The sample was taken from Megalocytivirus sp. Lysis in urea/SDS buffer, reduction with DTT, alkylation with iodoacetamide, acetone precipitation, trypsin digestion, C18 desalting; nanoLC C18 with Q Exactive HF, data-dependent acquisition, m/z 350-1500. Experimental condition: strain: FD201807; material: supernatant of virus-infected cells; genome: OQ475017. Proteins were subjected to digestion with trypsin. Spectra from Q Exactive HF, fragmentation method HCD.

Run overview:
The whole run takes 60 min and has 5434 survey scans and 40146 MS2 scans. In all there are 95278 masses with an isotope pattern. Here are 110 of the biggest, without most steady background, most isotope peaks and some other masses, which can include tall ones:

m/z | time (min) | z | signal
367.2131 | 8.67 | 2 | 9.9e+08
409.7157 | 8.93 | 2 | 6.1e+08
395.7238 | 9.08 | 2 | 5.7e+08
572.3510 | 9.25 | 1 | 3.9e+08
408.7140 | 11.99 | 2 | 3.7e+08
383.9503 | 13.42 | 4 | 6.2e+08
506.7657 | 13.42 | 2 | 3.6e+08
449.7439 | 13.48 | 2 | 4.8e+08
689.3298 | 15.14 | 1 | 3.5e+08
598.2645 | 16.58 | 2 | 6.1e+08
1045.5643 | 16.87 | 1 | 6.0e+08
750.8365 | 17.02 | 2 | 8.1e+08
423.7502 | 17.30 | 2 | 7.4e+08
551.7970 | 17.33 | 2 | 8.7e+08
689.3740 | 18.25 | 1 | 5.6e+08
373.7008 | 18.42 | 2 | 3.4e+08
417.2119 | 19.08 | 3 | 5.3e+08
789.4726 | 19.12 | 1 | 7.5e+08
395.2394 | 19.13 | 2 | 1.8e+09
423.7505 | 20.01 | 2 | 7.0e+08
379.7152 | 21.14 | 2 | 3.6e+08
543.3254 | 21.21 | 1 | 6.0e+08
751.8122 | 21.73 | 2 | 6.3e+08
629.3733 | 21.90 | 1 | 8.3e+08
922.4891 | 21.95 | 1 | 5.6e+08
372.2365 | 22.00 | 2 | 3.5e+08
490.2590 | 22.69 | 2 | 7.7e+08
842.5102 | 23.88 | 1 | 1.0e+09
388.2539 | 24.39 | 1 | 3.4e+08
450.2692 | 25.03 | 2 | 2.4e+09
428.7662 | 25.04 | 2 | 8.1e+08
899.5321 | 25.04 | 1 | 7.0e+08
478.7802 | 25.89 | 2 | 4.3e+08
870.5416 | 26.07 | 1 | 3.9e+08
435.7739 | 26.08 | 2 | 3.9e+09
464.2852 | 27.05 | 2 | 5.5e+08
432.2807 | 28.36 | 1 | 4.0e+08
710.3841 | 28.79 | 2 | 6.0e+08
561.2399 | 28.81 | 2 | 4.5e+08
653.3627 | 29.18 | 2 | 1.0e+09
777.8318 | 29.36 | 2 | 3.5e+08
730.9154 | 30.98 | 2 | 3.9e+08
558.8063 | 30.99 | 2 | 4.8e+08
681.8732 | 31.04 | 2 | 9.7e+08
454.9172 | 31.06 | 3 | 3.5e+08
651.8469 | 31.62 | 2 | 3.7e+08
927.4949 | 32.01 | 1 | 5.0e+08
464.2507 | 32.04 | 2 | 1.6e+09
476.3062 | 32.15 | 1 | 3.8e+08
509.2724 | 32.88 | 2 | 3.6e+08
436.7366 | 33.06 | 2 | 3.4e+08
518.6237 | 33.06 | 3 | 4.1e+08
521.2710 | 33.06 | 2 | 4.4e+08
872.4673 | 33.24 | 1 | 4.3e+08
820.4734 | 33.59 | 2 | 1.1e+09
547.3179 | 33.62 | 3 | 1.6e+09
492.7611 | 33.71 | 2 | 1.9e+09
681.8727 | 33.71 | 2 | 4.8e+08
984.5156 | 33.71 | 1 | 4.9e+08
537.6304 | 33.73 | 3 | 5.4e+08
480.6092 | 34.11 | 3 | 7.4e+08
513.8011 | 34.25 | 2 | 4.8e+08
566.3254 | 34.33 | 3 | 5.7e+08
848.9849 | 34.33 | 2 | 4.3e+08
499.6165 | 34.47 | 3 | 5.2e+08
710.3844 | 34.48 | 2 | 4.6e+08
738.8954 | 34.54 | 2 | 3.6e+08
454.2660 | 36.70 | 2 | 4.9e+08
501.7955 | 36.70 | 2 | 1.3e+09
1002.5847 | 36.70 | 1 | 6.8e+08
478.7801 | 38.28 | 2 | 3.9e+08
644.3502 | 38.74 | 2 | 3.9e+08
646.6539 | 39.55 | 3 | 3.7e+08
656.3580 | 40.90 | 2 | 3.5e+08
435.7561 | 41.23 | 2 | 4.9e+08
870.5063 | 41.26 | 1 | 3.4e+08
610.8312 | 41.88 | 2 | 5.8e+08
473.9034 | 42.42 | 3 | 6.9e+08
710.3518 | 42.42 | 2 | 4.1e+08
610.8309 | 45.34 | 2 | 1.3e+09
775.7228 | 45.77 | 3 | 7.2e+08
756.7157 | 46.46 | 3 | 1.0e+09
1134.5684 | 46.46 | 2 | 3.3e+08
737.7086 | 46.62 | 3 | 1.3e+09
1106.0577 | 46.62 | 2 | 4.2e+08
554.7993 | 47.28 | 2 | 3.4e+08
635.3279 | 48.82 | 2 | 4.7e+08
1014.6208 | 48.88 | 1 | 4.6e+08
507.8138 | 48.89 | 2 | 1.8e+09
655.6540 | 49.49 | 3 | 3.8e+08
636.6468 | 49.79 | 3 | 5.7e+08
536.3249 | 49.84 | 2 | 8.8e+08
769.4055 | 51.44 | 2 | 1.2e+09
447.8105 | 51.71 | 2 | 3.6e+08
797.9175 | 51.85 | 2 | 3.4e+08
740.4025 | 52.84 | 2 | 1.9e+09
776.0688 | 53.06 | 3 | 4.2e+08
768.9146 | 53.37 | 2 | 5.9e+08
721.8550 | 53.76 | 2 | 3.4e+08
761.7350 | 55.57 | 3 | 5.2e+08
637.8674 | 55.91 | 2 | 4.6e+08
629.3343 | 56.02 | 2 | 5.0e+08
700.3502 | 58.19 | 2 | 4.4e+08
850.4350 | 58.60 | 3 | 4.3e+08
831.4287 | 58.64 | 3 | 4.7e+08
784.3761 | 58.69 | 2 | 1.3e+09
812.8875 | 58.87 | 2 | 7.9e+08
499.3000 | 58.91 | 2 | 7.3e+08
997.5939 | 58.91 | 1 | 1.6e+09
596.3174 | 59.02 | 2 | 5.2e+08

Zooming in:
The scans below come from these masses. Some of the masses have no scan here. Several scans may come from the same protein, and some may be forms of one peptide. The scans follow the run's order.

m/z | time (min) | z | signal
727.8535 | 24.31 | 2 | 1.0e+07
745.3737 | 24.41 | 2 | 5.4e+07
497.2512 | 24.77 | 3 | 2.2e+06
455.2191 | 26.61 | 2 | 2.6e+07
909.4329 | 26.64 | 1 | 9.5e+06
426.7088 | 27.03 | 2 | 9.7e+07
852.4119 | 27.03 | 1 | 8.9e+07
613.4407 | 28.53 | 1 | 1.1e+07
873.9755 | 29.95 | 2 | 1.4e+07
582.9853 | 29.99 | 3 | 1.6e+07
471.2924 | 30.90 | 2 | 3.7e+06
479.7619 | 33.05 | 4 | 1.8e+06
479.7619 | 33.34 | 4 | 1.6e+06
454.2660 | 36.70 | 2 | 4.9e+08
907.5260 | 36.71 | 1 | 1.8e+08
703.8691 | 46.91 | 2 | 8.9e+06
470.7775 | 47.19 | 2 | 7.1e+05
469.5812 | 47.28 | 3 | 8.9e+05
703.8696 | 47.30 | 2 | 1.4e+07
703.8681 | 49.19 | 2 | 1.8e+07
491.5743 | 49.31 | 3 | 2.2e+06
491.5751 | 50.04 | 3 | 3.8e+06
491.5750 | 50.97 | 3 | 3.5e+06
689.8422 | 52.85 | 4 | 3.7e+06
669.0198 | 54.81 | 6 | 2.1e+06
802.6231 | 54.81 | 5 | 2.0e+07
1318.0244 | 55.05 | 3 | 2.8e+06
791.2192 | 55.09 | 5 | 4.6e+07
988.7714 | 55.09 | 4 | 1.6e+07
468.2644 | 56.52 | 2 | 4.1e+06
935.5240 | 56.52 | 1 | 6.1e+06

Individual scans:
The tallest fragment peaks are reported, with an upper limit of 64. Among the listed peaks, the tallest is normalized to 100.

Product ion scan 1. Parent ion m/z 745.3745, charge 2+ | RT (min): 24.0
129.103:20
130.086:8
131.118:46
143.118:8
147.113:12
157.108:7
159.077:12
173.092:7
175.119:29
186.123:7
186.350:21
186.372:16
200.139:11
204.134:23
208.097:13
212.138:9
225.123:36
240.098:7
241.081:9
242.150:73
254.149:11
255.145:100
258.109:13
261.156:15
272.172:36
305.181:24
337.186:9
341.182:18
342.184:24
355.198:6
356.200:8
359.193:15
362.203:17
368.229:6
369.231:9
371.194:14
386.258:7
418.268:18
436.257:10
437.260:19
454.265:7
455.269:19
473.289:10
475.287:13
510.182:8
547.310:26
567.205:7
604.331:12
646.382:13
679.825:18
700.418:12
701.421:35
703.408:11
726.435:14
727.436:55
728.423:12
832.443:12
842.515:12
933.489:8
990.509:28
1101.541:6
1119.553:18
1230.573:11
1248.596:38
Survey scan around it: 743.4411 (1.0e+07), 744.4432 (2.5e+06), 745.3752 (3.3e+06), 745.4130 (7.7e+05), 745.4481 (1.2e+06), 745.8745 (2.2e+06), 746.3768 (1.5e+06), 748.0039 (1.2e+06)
Top candidate: IQEEGTE(cam)VELTGK
Estimated confidence: tentative, 55%
Could also be: IQEEGTEVE(cam)LTGK (doubtful, 15%)
The site of the modification is ambiguous.
Matched peaks under the best match:
y1-H2O: 129.103
y1-NH3: 130.086
y1: 147.113
y2-H2O: 186.123
y2: 204.134
b2-NH3: 225.123
b2: 242.150
y3: 305.181
b3: 371.194
y4: 418.268
y5: 547.310
y6: 646.382
y12-H2O 2+: 679.825
y7: 832.443
y8: 933.489
y9: 990.509
y10-H2O: 1101.541
y10: 1119.553
y11: 1248.596

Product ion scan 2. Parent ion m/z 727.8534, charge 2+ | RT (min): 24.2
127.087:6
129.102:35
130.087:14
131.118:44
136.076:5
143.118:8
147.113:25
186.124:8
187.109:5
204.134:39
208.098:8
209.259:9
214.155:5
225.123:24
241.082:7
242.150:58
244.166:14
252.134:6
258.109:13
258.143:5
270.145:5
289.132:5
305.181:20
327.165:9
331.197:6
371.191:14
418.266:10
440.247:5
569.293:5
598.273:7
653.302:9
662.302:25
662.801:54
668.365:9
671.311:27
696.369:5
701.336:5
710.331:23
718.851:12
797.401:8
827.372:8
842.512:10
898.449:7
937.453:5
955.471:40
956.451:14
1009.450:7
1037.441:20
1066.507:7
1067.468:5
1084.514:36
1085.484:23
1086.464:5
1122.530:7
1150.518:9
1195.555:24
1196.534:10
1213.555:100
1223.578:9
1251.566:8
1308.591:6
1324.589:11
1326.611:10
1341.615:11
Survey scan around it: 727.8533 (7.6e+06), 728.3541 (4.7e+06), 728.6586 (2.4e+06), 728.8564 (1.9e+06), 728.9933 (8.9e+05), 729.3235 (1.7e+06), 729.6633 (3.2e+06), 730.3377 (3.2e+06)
Top candidate: IQEEGTEVELTGK with a sodium ion in place of a proton (+21.982 Da); the site is not settled
Estimated confidence: fairly confident, 90%
Matched peaks:
y1-H2O: 129.102
y1-NH3: 130.087
y1: 147.113
y2-H2O: 186.124
y2-NH3: 187.109
y2: 204.134
a2: 214.155
b2-NH3: 225.123
b2: 242.150
int(QE): 258.109
y3: 305.181
b3: 371.191
y4: 418.266
y5: 569.293
y11-H2O 2+: 598.273
y12-H2O 2+: 662.302
y12-NH3 2+: 662.801
y6: 668.365
y12 2+: 671.311
precursor-H2O 2+: 718.851
y7: 797.401
y8: 898.449
y9-H2O: 937.453
y9: 955.471
a9: 1009.450
b9: 1037.441
y10-H2O: 1066.507
y10: 1084.514
a10: 1122.530
b10: 1150.518
y11-H2O: 1195.555
y11-NH3: 1196.534
y11: 1213.555
a11: 1223.578
b11: 1251.566
b12: 1308.591
y12-NH3: 1324.589
y12: 1341.615

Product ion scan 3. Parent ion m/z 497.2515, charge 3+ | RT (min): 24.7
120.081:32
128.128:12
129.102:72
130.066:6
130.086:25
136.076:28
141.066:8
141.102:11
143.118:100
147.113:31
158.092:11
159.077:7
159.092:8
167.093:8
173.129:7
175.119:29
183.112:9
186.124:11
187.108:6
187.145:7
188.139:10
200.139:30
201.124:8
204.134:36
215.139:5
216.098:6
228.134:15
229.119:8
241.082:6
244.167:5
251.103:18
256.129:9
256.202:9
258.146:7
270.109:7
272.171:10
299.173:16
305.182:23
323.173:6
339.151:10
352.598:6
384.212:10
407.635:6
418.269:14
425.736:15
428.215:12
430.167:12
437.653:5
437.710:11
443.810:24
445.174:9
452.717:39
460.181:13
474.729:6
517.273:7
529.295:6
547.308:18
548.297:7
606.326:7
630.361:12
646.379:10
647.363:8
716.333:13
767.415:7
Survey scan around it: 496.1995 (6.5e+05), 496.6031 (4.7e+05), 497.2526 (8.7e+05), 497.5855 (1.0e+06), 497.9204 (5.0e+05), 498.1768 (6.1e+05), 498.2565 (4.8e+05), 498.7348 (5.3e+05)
Against scan 2, the neutral mass is about 35.04 Da heavier. Recurring here: scan 2's y1, y2, y3 and y4.
Top candidate: (cam)-IQEEGTEVELTGK
Estimated confidence: leaning, 75%
Matched peaks:
y1-H2O: 129.102
y1-NH3: 130.086
a1: 143.118
y1: 147.113
y2-H2O: 186.124
y2-NH3: 187.108
y4-NH3 2+: 201.124
y2: 204.134
b2: 299.173
y3: 305.182
y4: 418.269
b3: 428.215
y5-H2O: 529.295
y5: 547.308
y6: 646.379

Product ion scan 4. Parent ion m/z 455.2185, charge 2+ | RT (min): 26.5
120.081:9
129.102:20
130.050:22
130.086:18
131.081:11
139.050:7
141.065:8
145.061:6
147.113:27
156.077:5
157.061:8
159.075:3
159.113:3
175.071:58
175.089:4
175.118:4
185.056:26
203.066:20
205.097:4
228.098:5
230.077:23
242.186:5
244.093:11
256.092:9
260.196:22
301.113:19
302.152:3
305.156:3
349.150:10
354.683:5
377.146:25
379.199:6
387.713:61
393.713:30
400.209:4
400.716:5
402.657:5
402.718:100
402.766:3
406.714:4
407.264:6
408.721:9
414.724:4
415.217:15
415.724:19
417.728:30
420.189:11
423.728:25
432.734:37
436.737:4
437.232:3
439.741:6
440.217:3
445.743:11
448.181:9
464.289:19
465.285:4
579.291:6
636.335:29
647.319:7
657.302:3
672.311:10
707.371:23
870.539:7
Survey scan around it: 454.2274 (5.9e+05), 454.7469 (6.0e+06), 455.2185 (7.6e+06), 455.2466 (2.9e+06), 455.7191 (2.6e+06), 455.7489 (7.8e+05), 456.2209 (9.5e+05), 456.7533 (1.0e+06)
Top candidate: DSAD(cam)GFLK
Estimated confidence: fairly confident, 90%
Matched peaks:
imm(F): 120.081
y1-H2O: 129.102
y1-NH3: 130.086
y1: 147.113
a2: 175.071
b2-H2O: 185.056
b2: 203.066
y2-H2O: 242.186
b3-H2O: 256.092
y2: 260.196
int(AD(cam)G): 301.113
int(D(cam)GF): 377.146
y3: 407.264
int(AD(cam)GF): 448.181
y4: 464.289
y5: 636.335
y6: 707.371

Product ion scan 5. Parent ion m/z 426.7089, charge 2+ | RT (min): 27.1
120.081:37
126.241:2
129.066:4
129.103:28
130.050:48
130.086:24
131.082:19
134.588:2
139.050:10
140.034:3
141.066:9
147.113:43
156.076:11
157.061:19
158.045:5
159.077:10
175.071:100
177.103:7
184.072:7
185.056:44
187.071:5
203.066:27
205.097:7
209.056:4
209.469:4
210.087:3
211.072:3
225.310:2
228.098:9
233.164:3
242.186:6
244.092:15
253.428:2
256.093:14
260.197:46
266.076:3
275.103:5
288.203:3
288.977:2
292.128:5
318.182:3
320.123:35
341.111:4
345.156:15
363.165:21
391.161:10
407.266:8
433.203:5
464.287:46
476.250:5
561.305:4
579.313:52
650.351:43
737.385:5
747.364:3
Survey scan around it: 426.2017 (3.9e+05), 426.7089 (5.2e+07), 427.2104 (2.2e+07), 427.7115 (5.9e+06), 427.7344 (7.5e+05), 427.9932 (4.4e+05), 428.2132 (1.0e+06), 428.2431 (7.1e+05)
Against scan 4, the neutral mass is about 57.02 Da lighter. Recurring here: scan 4's b2, y1, y2, y3 and y4. Shifted by that mass: scan 4's y5 to 579.313, y6 to 650.351.
Top candidate: DSADGFLK
Estimated confidence: confident, 99%
Matched peaks:
imm(F): 120.081
y1-H2O: 129.103
y1-NH3: 130.086
int(SA-CO): 131.082
int(SA-H2O): 141.066
y1: 147.113
int(SA): 159.077
a2: 175.071
int(GF-CO): 177.103
b2-H2O: 185.056
int(AD): 187.071
b2: 203.066
int(GF): 205.097
y2-H2O: 242.186
int(ADG): 244.092
b3-H2O: 256.093
y2: 260.197
int(GFL): 318.182
int(DGF): 320.123
int(ADGF): 391.161
y3: 407.266
y4: 464.287
y5-H2O: 561.305
y5: 579.313
y6: 650.351
y7: 737.385

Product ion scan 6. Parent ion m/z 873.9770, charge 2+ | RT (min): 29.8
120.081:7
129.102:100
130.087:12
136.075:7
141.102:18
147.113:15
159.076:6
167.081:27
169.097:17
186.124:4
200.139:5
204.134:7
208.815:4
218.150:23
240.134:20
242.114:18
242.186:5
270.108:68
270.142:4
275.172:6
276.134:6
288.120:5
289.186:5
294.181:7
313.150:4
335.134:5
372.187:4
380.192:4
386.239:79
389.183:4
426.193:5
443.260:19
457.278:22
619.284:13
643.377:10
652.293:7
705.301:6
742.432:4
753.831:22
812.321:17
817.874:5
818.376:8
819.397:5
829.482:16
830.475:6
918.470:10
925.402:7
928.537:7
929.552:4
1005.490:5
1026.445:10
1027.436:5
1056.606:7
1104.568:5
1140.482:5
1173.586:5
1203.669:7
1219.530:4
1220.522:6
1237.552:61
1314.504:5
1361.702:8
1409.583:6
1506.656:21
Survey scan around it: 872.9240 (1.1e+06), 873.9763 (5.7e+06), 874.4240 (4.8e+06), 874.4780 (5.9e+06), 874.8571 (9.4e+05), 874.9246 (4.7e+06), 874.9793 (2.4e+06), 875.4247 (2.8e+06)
Top candidate: KTE(cam)QFQVSVSVAPAAK
Estimated confidence: doubtful, 30%
Could also be: K(cam)TEQFQVSVSVAPAAK (doubtful, 20%); (cam)-KTEQFQVSVSVAPAAK (doubtful, 20%)
The site of the modification is ambiguous.
Matched peaks under the best match:
imm(F): 120.081
y1-H2O: 129.102
y1-NH3: 130.087
y1: 147.113
y2-H2O: 200.139
y2: 218.150
int(APA): 240.134
y3: 289.186
y4: 386.239
y5: 457.278
y7: 643.377
b6: 819.397
y9: 829.482
b7: 918.470
y10: 928.537
b8: 1005.490
y11: 1056.606
b9: 1104.568
b10-H2O: 1173.586
y12: 1203.669
b12: 1361.702

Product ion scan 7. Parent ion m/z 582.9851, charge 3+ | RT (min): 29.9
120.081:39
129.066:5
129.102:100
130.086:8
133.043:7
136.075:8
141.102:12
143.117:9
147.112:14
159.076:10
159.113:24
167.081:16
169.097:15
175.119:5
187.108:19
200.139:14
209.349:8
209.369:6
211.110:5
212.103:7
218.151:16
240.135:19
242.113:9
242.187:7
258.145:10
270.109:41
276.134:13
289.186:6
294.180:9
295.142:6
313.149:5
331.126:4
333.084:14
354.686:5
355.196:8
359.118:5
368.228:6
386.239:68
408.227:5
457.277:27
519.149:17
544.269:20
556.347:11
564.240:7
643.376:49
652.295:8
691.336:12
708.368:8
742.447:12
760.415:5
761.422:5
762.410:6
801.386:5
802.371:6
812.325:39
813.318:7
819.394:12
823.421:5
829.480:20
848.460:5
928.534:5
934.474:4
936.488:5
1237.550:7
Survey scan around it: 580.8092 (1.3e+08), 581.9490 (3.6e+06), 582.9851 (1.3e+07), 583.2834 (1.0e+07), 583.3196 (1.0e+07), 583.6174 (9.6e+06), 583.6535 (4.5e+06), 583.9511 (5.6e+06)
Top candidate: (cam)-KTEQFQVSVSVAPAAK
Estimated confidence: tentative, 55%
Could also be: KTE(cam)QFQVSVSVAPAAK (doubtful, 15%)
The site of the modification is ambiguous.
Matched peaks under the best match:
imm(F): 120.081
y1-H2O: 129.102
y1-NH3: 130.086
y1: 147.112
y2-H2O: 200.139
y2: 218.151
int(APA): 240.135
int(SVA): 258.145
y3: 289.186
int(SVAP): 355.196
y4-H2O: 368.228
y4: 386.239
y5: 457.277
b4: 544.269
y6: 556.347
y7: 643.376
b5: 691.336
y8: 742.447
b6-H2O: 801.386
b6-NH3: 802.371
b6: 819.394
y9: 829.480
y10: 928.534

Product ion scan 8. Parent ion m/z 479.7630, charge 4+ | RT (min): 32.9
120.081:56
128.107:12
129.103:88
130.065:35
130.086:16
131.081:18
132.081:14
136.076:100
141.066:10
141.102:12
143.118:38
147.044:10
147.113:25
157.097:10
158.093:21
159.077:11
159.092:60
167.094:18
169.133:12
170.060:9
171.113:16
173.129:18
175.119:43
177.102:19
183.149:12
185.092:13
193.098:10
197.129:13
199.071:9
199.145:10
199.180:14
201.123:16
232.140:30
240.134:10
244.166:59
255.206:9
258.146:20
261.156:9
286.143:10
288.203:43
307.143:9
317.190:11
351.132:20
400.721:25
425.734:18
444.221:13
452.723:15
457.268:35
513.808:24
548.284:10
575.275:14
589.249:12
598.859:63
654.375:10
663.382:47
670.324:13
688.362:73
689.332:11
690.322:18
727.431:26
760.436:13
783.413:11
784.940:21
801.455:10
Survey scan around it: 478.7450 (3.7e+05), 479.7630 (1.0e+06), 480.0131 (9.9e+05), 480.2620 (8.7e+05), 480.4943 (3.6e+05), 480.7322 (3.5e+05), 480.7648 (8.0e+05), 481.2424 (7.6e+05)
Top candidate: VTM(ox)DKEGLLLLSRPD(cam)R
Estimated confidence: leaning, 75%
Matched peaks:
y1-NH3: 158.093
a2: 173.129
y1: 175.119
b2: 201.123
y6 2+: 400.721
y3: 444.221
y7 2+: 457.268
y8 2+: 513.808
y10 2+: 598.859
y11-H2O 2+: 654.375
y11 2+: 663.382
y5-NH3: 670.324
y12 2+: 727.431
y6-NH3: 783.413
y13 2+: 784.940

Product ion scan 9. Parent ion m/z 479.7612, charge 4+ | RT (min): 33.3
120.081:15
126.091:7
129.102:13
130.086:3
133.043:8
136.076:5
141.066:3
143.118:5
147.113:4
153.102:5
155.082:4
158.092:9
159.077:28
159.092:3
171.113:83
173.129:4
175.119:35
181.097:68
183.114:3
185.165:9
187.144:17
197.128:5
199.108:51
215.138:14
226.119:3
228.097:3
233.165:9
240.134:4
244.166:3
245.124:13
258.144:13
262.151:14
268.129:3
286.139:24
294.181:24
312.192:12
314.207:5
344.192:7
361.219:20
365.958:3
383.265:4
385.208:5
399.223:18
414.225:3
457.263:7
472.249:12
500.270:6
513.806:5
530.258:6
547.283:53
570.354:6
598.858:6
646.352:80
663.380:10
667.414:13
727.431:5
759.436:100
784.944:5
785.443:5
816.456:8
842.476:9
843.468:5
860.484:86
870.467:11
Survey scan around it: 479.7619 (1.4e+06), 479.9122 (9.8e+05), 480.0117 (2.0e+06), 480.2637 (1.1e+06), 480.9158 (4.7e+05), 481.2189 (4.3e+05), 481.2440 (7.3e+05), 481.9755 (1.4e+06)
Top candidate: VTM(ox)DKEGLLLLSRPD(cam)R
Estimated confidence: doubtful, 35%
Matched peaks:
y1-NH3: 158.092
a2: 173.129
y1: 175.119
b2-H2O: 183.114
y7 2+: 457.263
y8 2+: 513.806
y9 2+: 570.354
y10 2+: 598.858
y11 2+: 663.380
y12 2+: 727.431
y13 2+: 784.944
b14 2+: 785.443

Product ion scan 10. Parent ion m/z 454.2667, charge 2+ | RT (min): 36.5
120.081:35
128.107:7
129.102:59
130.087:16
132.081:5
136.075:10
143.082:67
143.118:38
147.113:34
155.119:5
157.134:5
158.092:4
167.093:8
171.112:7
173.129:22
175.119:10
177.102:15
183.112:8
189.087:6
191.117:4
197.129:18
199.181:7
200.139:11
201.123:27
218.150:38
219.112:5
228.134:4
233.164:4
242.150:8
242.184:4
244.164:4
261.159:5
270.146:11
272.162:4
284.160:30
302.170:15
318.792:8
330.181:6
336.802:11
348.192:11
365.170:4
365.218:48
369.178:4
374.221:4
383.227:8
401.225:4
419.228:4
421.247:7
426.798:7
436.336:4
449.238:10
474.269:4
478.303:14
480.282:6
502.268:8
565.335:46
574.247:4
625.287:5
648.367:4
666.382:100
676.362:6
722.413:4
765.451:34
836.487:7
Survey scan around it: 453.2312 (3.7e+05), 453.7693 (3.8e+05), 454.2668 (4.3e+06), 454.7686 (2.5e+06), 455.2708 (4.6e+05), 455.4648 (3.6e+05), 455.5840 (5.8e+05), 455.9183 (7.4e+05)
Top candidate: AAVTSLFAK
Estimated confidence: confident, 99%
Matched peaks:
imm(F): 120.081
y1-H2O: 129.102
y1-NH3: 130.087
b2: 143.082
int(AV-CO): 143.118
y1: 147.113
int(AV): 171.112
int(TS): 189.087
int(FA-CO): 191.117
y2-H2O: 200.139
y2-NH3: 201.123
y2: 218.150
int(FA): 219.112
int(LF-CO): 233.164
b3: 242.150
int(LF): 261.159
int(AVT): 272.162
int(TSL-H2O): 284.160
int(TSL): 302.170
y3-NH3: 348.192
y3: 365.218
y7-H2O 2+: 374.221
y7 2+: 383.227
int(SLFA): 419.228
int(TSLF): 449.238
y4: 478.303
y5: 565.335
y6-H2O: 648.367
y6: 666.382
y7: 765.451
y8: 836.487

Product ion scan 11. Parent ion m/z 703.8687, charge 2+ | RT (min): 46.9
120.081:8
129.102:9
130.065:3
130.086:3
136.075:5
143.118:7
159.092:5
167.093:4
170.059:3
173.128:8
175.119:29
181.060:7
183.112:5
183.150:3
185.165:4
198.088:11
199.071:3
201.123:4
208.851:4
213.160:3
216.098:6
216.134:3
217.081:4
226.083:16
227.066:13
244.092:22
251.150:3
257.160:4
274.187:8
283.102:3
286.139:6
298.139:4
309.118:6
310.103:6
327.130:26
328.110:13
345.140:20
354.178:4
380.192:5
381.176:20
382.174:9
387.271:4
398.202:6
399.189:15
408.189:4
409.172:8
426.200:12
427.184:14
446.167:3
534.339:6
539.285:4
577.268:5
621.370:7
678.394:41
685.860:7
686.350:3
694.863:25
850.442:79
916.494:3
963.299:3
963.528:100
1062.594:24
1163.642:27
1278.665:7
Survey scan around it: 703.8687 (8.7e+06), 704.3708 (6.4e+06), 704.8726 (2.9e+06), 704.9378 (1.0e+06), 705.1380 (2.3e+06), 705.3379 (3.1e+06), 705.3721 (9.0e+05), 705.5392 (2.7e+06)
Top candidate: QDTVID(cam)GSFIVR
Estimated confidence: tentative, 45%
Could also be: QDTVLD(cam)GSFIVR (tentative, 45%)
I/L variants: identical fragment masses.
Matched peaks under the best match:
imm(F): 120.081
int(TV-CO): 173.128
y1: 175.119
int(TV-H2O): 183.112
int(VI-CO): 185.165
int(DT-H2O): 199.071
int(TV): 201.123
int(VI): 213.160
a2: 216.098
int(DT): 217.081
b2-H2O: 226.083
b2-NH3: 227.066
b2: 244.092
y2-NH3: 257.160
y2: 274.187
int(ID(cam)): 286.139
b3-H2O: 327.130
b3-NH3: 328.110
b3: 345.140
y3: 387.271
b4-H2O: 426.200
b4-NH3: 427.184
y4: 534.339
b5-H2O: 539.285
y5: 621.370
y6: 678.394
precursor-H2O 2+: 694.863
y7: 850.442
y8: 963.528
y9: 1062.594
y10: 1163.642
y11: 1278.665

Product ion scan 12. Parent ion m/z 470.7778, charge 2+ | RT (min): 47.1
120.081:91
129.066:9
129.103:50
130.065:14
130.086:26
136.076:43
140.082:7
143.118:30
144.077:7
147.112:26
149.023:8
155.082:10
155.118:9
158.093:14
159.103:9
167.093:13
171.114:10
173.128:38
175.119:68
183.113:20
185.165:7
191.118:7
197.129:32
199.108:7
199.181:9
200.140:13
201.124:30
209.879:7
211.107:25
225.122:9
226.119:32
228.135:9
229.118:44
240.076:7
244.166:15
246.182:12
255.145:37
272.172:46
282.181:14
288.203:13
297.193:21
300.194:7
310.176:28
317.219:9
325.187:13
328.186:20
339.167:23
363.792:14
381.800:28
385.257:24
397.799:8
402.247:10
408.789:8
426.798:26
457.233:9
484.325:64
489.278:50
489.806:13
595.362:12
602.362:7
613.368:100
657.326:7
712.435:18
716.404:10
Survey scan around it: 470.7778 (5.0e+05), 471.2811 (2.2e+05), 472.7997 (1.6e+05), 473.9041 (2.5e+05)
Top candidate: (fo)-VTVEVIPR
Estimated confidence: fairly confident, 90%
Matched peaks:
y1-NH3: 158.093
y1: 175.119
a2: 201.124
b2-H2O: 211.107
b2: 229.118
y2-NH3: 255.145
y2: 272.172
a3: 300.194
b3-H2O: 310.176
b3: 328.186
y3: 385.257
b4: 457.233
y4: 484.325
y5-H2O: 595.362
y5: 613.368
y6: 712.435

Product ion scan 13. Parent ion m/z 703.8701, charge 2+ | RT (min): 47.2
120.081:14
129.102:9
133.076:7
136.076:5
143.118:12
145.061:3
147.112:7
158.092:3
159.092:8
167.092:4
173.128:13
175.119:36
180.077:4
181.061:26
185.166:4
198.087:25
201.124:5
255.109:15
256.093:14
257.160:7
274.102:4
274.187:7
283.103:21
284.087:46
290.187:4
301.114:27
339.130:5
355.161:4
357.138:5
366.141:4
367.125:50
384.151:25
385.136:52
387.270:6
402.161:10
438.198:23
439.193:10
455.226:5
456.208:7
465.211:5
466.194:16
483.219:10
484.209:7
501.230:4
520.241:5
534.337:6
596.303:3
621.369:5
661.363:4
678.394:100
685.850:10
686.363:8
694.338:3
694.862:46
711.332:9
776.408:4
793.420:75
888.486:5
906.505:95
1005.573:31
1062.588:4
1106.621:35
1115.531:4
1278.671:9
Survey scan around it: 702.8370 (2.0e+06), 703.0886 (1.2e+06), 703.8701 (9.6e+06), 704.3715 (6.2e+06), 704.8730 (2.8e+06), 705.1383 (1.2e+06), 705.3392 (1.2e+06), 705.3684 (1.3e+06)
Top candidate: QD(cam)TVIDGSFIVR
Estimated confidence: tentative, 45%
Could also be: QD(cam)TVLDGSFIVR (tentative, 45%)
I/L variants: identical fragment masses.
Matched peaks under the best match:
imm(F): 120.081
int(GS): 145.061
y1-NH3: 158.092
int(TV-CO): 173.128
y1: 175.119
int(TV): 201.124
int(D(cam)T-H2O): 256.093
y2-NH3: 257.160
int(D(cam)T): 274.102
y2: 274.187
b2-H2O: 283.103
b2-NH3: 284.087
b2: 301.114
b3-H2O: 384.151
b3-NH3: 385.136
y3: 387.270
b3: 402.161
b4-H2O: 483.219
b4-NH3: 484.209
b4: 501.230
y4: 534.337
b5-H2O: 596.303
y5: 621.369
y6-NH3: 661.363
y6: 678.394
precursor-H2O 2+: 694.862
b6-H2O: 711.332
y7: 793.420
y8-H2O: 888.486
y8: 906.505
y9: 1005.573
y10: 1106.621
b10-H2O: 1115.531
y11: 1278.671

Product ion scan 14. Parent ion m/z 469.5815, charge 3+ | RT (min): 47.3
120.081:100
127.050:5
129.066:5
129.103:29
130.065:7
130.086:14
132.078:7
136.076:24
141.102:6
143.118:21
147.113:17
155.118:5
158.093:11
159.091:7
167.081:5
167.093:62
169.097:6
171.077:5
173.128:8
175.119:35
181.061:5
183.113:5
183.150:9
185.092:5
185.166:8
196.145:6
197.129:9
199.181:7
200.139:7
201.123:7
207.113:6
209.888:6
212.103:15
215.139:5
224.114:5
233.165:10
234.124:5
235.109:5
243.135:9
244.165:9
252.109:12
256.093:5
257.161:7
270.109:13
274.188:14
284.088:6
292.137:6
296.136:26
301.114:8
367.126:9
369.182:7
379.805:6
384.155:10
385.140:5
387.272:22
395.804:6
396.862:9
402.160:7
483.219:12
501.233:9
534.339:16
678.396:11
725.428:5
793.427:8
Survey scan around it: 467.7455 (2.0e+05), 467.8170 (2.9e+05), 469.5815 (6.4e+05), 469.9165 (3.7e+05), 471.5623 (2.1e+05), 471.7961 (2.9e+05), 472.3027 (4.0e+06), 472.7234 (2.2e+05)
Top candidate: QD(cam)TVIDGSFIVR
Estimated confidence: doubtful, 30%
Could also be: QD(cam)TVLDGSFIVR (doubtful, 30%); (cam)-QDTVIDGSFIVR (doubtful, 20%)
Matched peaks under the best match:
imm(F): 120.081
y1-NH3: 158.093
y1: 175.119
y2-NH3: 257.161
y2: 274.188
b2-NH3: 284.088
b2: 301.114
b3-H2O: 384.155
b3-NH3: 385.140
y3: 387.272
b3: 402.160
b4-H2O: 483.219
b4: 501.233
y4: 534.339
y6: 678.396
y7: 793.427

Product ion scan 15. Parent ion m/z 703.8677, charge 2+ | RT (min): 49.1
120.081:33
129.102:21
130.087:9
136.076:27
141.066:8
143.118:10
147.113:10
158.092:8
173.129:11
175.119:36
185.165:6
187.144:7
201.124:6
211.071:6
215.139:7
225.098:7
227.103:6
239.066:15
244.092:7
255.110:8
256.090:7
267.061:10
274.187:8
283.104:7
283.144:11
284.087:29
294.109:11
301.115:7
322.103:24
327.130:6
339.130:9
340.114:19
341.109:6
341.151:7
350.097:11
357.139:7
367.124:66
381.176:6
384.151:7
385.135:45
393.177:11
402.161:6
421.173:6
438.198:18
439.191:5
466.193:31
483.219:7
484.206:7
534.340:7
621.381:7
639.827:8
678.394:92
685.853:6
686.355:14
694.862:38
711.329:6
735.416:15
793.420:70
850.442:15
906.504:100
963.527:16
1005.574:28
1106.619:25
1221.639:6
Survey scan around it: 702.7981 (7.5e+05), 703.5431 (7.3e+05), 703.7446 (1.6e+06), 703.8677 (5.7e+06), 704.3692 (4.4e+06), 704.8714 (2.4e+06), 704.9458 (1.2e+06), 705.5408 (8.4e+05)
Top candidate: unassigned

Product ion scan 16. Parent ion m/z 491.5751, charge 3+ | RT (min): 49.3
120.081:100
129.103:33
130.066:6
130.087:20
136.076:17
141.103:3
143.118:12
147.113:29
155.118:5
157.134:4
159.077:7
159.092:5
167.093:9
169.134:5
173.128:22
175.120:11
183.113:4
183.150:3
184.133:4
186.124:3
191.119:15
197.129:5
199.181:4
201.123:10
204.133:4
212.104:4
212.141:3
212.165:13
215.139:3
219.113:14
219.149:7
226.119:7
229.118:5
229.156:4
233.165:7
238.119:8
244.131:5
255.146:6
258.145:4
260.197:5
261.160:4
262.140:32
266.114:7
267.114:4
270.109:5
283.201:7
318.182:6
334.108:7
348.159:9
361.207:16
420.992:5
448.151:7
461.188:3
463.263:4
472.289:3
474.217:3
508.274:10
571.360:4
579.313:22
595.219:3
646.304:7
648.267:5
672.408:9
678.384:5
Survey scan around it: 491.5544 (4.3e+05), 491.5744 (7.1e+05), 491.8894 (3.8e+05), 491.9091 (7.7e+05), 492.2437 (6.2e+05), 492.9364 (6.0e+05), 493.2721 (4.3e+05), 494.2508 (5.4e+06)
Top candidate: TVM(ox)E(cam)NFVAFVDK
Estimated confidence: tentative, 55%
Could also be: (cam)-TVM(ox)ENFVAFVDK (doubtful, 20%)
The site of the modification is ambiguous.
Matched peaks under the best match:
imm(F): 120.081
y1-H2O: 129.103
y1-NH3: 130.087
y1: 147.113
a2: 173.128
b2-H2O: 183.113
int(AF-CO): 191.119
b2: 201.123
int(AF): 219.113
y2-H2O: 244.131
y2: 262.140
int(FVA): 318.182
int(M(ox)E(cam)): 334.108
b3: 348.159
y3: 361.207
int(M(ox)E(cam)N): 448.151
y4: 508.274
y5: 579.313
int(M(ox)E(cam)NF): 595.219
b5: 648.267
y6: 678.384

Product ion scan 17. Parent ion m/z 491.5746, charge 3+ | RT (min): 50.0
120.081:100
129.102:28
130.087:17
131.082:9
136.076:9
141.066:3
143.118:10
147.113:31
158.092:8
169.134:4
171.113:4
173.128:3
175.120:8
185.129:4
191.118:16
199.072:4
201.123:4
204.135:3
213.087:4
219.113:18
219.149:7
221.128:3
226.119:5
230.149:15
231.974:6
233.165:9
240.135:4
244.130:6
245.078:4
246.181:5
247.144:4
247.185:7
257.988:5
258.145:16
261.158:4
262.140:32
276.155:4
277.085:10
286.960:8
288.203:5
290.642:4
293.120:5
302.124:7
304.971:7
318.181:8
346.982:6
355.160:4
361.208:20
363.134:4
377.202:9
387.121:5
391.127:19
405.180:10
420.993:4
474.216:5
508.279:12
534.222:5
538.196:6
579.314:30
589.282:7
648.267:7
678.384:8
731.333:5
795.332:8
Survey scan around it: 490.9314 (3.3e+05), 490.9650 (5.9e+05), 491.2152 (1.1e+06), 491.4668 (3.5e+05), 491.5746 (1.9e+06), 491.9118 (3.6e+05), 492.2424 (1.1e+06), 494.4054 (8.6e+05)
Top candidate: (cam)-TVM(ox)ENFVAFVDK
Estimated confidence: leaning, 75%
Matched peaks:
imm(F): 120.081
y1-H2O: 129.102
y1-NH3: 130.087
a1: 131.082
int(VA-CO): 143.118
y1: 147.113
int(VA): 171.113
int(AF-CO): 191.118
int(AF): 219.113
int(FV-CO): 219.149
a2: 230.149
b2-H2O: 240.135
y2-H2O: 244.130
int(FV): 247.144
b2: 258.145
y2: 262.140
int(M(ox)E): 277.085
int(FVA): 318.181
y3: 361.208
int(M(ox)EN): 391.127
b3: 405.180
y4: 508.279
b4: 534.222
int(M(ox)ENF): 538.196
y5: 579.314
b5: 648.267
y6: 678.384
b6-CH4SO: 731.333
b6: 795.332

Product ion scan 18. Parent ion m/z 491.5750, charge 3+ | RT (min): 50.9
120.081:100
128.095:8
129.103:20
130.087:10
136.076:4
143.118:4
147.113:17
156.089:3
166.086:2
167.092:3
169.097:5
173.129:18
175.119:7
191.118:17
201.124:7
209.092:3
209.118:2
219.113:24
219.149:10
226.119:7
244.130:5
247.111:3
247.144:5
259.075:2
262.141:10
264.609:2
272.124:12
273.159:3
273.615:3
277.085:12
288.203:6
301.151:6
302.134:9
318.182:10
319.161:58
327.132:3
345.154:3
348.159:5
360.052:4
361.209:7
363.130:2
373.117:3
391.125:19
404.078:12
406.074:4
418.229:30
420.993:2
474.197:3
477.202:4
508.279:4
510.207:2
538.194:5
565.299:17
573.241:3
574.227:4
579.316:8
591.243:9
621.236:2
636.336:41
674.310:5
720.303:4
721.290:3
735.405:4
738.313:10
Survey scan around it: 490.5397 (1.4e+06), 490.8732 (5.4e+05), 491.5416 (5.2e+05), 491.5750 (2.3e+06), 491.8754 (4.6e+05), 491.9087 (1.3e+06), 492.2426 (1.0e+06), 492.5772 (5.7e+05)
Top candidate: TVM(ox)ENFVAFVD(cam)K
Estimated confidence: leaning, 75%
Matched peaks:
imm(F): 120.081
y1-H2O: 129.103
y1-NH3: 130.087
y1: 147.113
a2: 173.129
int(AF-CO): 191.118
b2: 201.124
int(AF): 219.113
int(FV-CO): 219.149
int(VD(cam)-CO): 244.130
int(VM(ox)): 247.111
int(FV): 247.144
int(M(ox)E-H2O): 259.075
int(VD(cam)): 272.124
int(M(ox)E): 277.085
y2-H2O: 301.151
y2-NH3: 302.134
int(FVA): 318.182
y2: 319.161
b3: 348.159
y3: 418.229
b4: 477.202
int(M(ox)ENF): 538.194
y4: 565.299
b5: 591.243
y5: 636.336
b6-H2O: 720.303
b6-NH3: 721.290
y6: 735.405
b6: 738.313

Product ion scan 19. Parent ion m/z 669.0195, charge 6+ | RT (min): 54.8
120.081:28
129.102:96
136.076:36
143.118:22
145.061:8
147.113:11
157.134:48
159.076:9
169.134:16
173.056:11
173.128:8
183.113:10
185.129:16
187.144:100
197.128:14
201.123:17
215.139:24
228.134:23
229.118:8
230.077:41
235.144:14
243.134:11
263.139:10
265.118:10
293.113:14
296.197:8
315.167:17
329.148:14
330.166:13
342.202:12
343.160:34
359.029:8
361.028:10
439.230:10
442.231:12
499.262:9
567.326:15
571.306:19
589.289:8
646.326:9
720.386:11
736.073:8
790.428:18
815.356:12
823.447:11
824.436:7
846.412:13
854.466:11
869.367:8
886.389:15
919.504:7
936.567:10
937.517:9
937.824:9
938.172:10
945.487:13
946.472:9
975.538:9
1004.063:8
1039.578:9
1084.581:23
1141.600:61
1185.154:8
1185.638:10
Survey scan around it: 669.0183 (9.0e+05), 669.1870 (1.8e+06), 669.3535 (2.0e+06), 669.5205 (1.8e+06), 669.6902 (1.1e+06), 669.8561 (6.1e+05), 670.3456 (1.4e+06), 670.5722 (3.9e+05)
Top candidate: AISNNEADAVTLDGGLVYEAGLKPNNLKPVVAEFH(cam)GTK
Estimated confidence: doubtful, 35%
Matched peaks:
imm(F): 120.081
y1-H2O: 129.102
imm(Y): 136.076
y1: 147.113
a2: 157.134
b2: 185.129
int(GGL): 228.134
int(DGG): 230.077
int(PVV): 296.197
int(ISN): 315.167
int(TLD): 330.166
int(LDGG): 343.160
int(PNNL): 439.230
y4: 499.262
int(PNNLK): 567.326
y10 2+: 571.306
y5: 646.326
y20 3+: 736.073
y21 3+: 790.428
b8: 815.356
y22 3+: 823.447
y7: 846.412
y15 2+: 854.466
b9-NH3: 869.367
b9: 886.389
y26 3+: 937.517
y8: 945.487
y10: 1141.600
y21 2+: 1185.154

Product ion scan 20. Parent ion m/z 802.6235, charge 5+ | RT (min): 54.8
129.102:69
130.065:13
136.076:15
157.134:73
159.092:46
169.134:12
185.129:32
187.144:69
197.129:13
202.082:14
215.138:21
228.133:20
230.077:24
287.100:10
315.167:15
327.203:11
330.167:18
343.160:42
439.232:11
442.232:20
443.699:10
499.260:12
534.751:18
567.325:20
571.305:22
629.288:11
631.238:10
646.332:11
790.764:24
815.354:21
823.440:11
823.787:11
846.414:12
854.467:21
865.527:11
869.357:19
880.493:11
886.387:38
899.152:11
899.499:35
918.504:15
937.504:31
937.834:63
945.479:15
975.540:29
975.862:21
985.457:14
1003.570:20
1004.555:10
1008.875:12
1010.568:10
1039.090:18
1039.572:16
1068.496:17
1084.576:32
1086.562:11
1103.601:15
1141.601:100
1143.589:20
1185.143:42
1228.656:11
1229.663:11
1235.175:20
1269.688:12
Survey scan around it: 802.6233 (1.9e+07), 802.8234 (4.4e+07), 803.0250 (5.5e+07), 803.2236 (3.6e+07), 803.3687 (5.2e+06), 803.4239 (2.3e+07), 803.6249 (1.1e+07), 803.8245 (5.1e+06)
Top candidate: AISNNEADAVTLDGGLVYEAGLKPNNLKPVVAEFH(cam)GTK
Estimated confidence: leaning, 70%
Matched peaks:
y1-H2O: 129.102
imm(Y): 136.076
a2: 157.134
int(PV-CO): 169.134
b2: 185.129
int(TL-CO): 187.144
int(PV): 197.129
int(SN): 202.082
int(TL): 215.138
int(NL): 228.133
int(DGG): 230.077
int(ISN): 315.167
int(GGLV): 327.203
int(TLD): 330.167
int(LDGG): 343.160
int(PNNL): 439.232
y4: 499.260
int(PNNLK): 567.325
y10 2+: 571.305
b6: 629.288
y5: 646.332
b8: 815.354
y22 3+: 823.440
y7: 846.414
y15 2+: 854.467
b9-NH3: 869.357
b9: 886.387
y25 3+: 899.152
y16 2+: 918.504
y26 3+: 937.504
y26 3+ isotope: 937.834
y8: 945.479
b10: 985.457
y18 2+: 1003.570
y28 3+: 1008.875
y19 2+: 1039.090
b11-H2O: 1068.496
y20 2+: 1103.601
y10: 1141.601
y21 2+: 1185.143
y11: 1269.688

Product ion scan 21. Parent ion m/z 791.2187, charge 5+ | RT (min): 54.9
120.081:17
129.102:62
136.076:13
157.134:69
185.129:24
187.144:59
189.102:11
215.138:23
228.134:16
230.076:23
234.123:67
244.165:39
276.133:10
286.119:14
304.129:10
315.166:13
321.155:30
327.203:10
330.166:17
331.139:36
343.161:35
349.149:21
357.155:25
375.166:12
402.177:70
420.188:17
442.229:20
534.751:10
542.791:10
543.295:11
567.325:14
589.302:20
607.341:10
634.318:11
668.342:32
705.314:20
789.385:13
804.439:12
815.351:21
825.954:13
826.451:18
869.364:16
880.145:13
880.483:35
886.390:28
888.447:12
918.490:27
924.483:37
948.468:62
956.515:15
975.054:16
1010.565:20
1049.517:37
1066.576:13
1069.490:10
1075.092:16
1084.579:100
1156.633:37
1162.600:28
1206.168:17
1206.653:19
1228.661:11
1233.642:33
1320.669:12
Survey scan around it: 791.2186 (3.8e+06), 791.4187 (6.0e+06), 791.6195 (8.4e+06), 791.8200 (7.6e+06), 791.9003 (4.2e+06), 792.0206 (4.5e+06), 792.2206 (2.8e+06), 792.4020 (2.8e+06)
Top candidate: AISNNEADAVTLDGGLVYEAGLKPNNLKPVVAEFHGTK
Estimated confidence: fairly confident, 90%
Matched peaks:
imm(F): 120.081
y1-H2O: 129.102
imm(Y): 136.076
a2: 157.134
b2: 185.129
int(GGL): 228.134
int(DGG): 230.076
a3: 244.165
int(ISN): 315.166
int(GGLV): 327.203
int(TLD): 330.166
int(LDGG): 343.161
y10 2+: 542.791
y10 2+ isotope: 543.295
int(PNNLK): 567.325
y5: 589.302
y7: 789.385
y22 3+: 804.439
b8: 815.351
y15 2+: 825.954
y15 2+ isotope: 826.451
b9-NH3: 869.364
y25 3+: 880.145
y25 3+ isotope: 880.483
b9: 886.390
y8: 888.447
y26 3+: 918.490
y18 2+: 975.054
y19 2+: 1010.565
y10-H2O: 1066.576
b11-NH3: 1069.490
y20 2+: 1075.092
y10: 1084.579
y21 2+: 1156.633
y22 2+: 1206.168

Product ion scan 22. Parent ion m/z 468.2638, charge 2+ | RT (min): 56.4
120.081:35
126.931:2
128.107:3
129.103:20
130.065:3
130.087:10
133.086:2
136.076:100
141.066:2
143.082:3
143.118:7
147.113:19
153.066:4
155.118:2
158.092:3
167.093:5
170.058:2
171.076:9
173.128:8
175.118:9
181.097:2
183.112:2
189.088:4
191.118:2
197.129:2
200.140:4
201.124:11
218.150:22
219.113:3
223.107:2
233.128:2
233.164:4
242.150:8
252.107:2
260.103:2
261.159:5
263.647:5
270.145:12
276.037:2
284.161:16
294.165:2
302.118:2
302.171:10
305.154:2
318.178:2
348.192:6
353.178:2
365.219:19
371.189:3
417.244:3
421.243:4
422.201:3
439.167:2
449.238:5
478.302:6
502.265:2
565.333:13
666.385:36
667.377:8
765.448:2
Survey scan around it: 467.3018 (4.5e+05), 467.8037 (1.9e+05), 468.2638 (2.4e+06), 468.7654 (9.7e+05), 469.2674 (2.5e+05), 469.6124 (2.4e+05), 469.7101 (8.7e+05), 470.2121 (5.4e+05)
Compared with scan 10, the neutral mass is about 27.99 Da heavier. The peaks in common include scan 10's y1, y2, y3, y4, y5, y6 and y7. Shifted by that mass: that scan's b2 to 171.076, b3 to 270.145.
Top candidate: (fo)-AAVTSLFAK
Estimated confidence: fairly confident, 90%
Matched peaks:
imm(F): 120.081
y1-H2O: 129.103
y1-NH3: 130.087
a2: 143.082
y1: 147.113
b2-H2O: 153.066
b2: 171.076
int(TS): 189.088
int(FA-CO): 191.118
y2-H2O: 200.140
y2-NH3: 201.124
y2: 218.150
int(FA): 219.113
int(LF-CO): 233.164
a3: 242.150
int(LF): 261.159
b3: 270.145
int(TSL-H2O): 284.161
int(TSL): 302.171
y3-NH3: 348.192
b4-H2O: 353.178
y3: 365.219
b4: 371.189
int(TSLF): 449.238
y4: 478.302
y5: 565.333
y6: 666.385
y7: 765.448

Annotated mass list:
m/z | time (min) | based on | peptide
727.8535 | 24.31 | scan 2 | IQEEGTEVELTGK plus a sodium ion in place of a proton (+21.982 Da), site not determined
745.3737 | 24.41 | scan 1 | IQEEGTE(cam)VELTGK (uncertain)
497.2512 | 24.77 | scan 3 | (cam)-IQEEGTEVELTGK (uncertain)
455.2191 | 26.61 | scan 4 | DSAD(cam)GFLK
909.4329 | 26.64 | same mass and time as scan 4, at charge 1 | DSAD(cam)GFLK
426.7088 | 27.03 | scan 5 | DSADGFLK
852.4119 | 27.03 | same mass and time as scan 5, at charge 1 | DSADGFLK
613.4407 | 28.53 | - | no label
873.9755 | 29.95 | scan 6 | KTE(cam)QFQVSVSVAPAAK (only a guess)
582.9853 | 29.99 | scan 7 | (cam)-KTEQFQVSVSVAPAAK (uncertain)
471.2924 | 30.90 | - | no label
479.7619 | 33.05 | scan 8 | VTM(ox)DKEGLLLLSRPD(cam)R (uncertain)
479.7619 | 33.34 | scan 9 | VTM(ox)DKEGLLLLSRPD(cam)R (only a guess)
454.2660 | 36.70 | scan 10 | AAVTSLFAK
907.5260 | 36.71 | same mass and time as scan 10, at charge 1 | AAVTSLFAK
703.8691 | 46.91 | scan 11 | QDTVID(cam)GSFIVR (I or L uncertain)
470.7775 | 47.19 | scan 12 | (fo)-VTVEVIPR
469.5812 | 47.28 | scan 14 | QD(cam)TVIDGSFIVR (only a guess)
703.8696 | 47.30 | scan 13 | QD(cam)TVIDGSFIVR (I or L uncertain)
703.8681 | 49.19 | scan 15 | no label
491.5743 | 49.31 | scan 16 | TVM(ox)E(cam)NFVAFVDK (uncertain)
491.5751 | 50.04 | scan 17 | (cam)-TVM(ox)ENFVAFVDK (uncertain)
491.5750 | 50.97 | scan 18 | TVM(ox)ENFVAFVD(cam)K (uncertain)
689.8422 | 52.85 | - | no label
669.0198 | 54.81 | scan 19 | AISNNEADAVTLDGGLVYEAGLKPNNLKPVVAEFH(cam)GTK (only a guess)
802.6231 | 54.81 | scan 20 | AISNNEADAVTLDGGLVYEAGLKPNNLKPVVAEFH(cam)GTK (uncertain)
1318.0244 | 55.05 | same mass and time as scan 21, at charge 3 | AISNNEADAVTLDGGLVYEAGLKPNNLKPVVAEFHGTK
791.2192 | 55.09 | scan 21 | AISNNEADAVTLDGGLVYEAGLKPNNLKPVVAEFHGTK
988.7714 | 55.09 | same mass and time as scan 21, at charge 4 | AISNNEADAVTLDGGLVYEAGLKPNNLKPVVAEFHGTK
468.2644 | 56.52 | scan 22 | (fo)-AAVTSLFAK
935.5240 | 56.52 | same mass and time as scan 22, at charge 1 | (fo)-AAVTSLFAK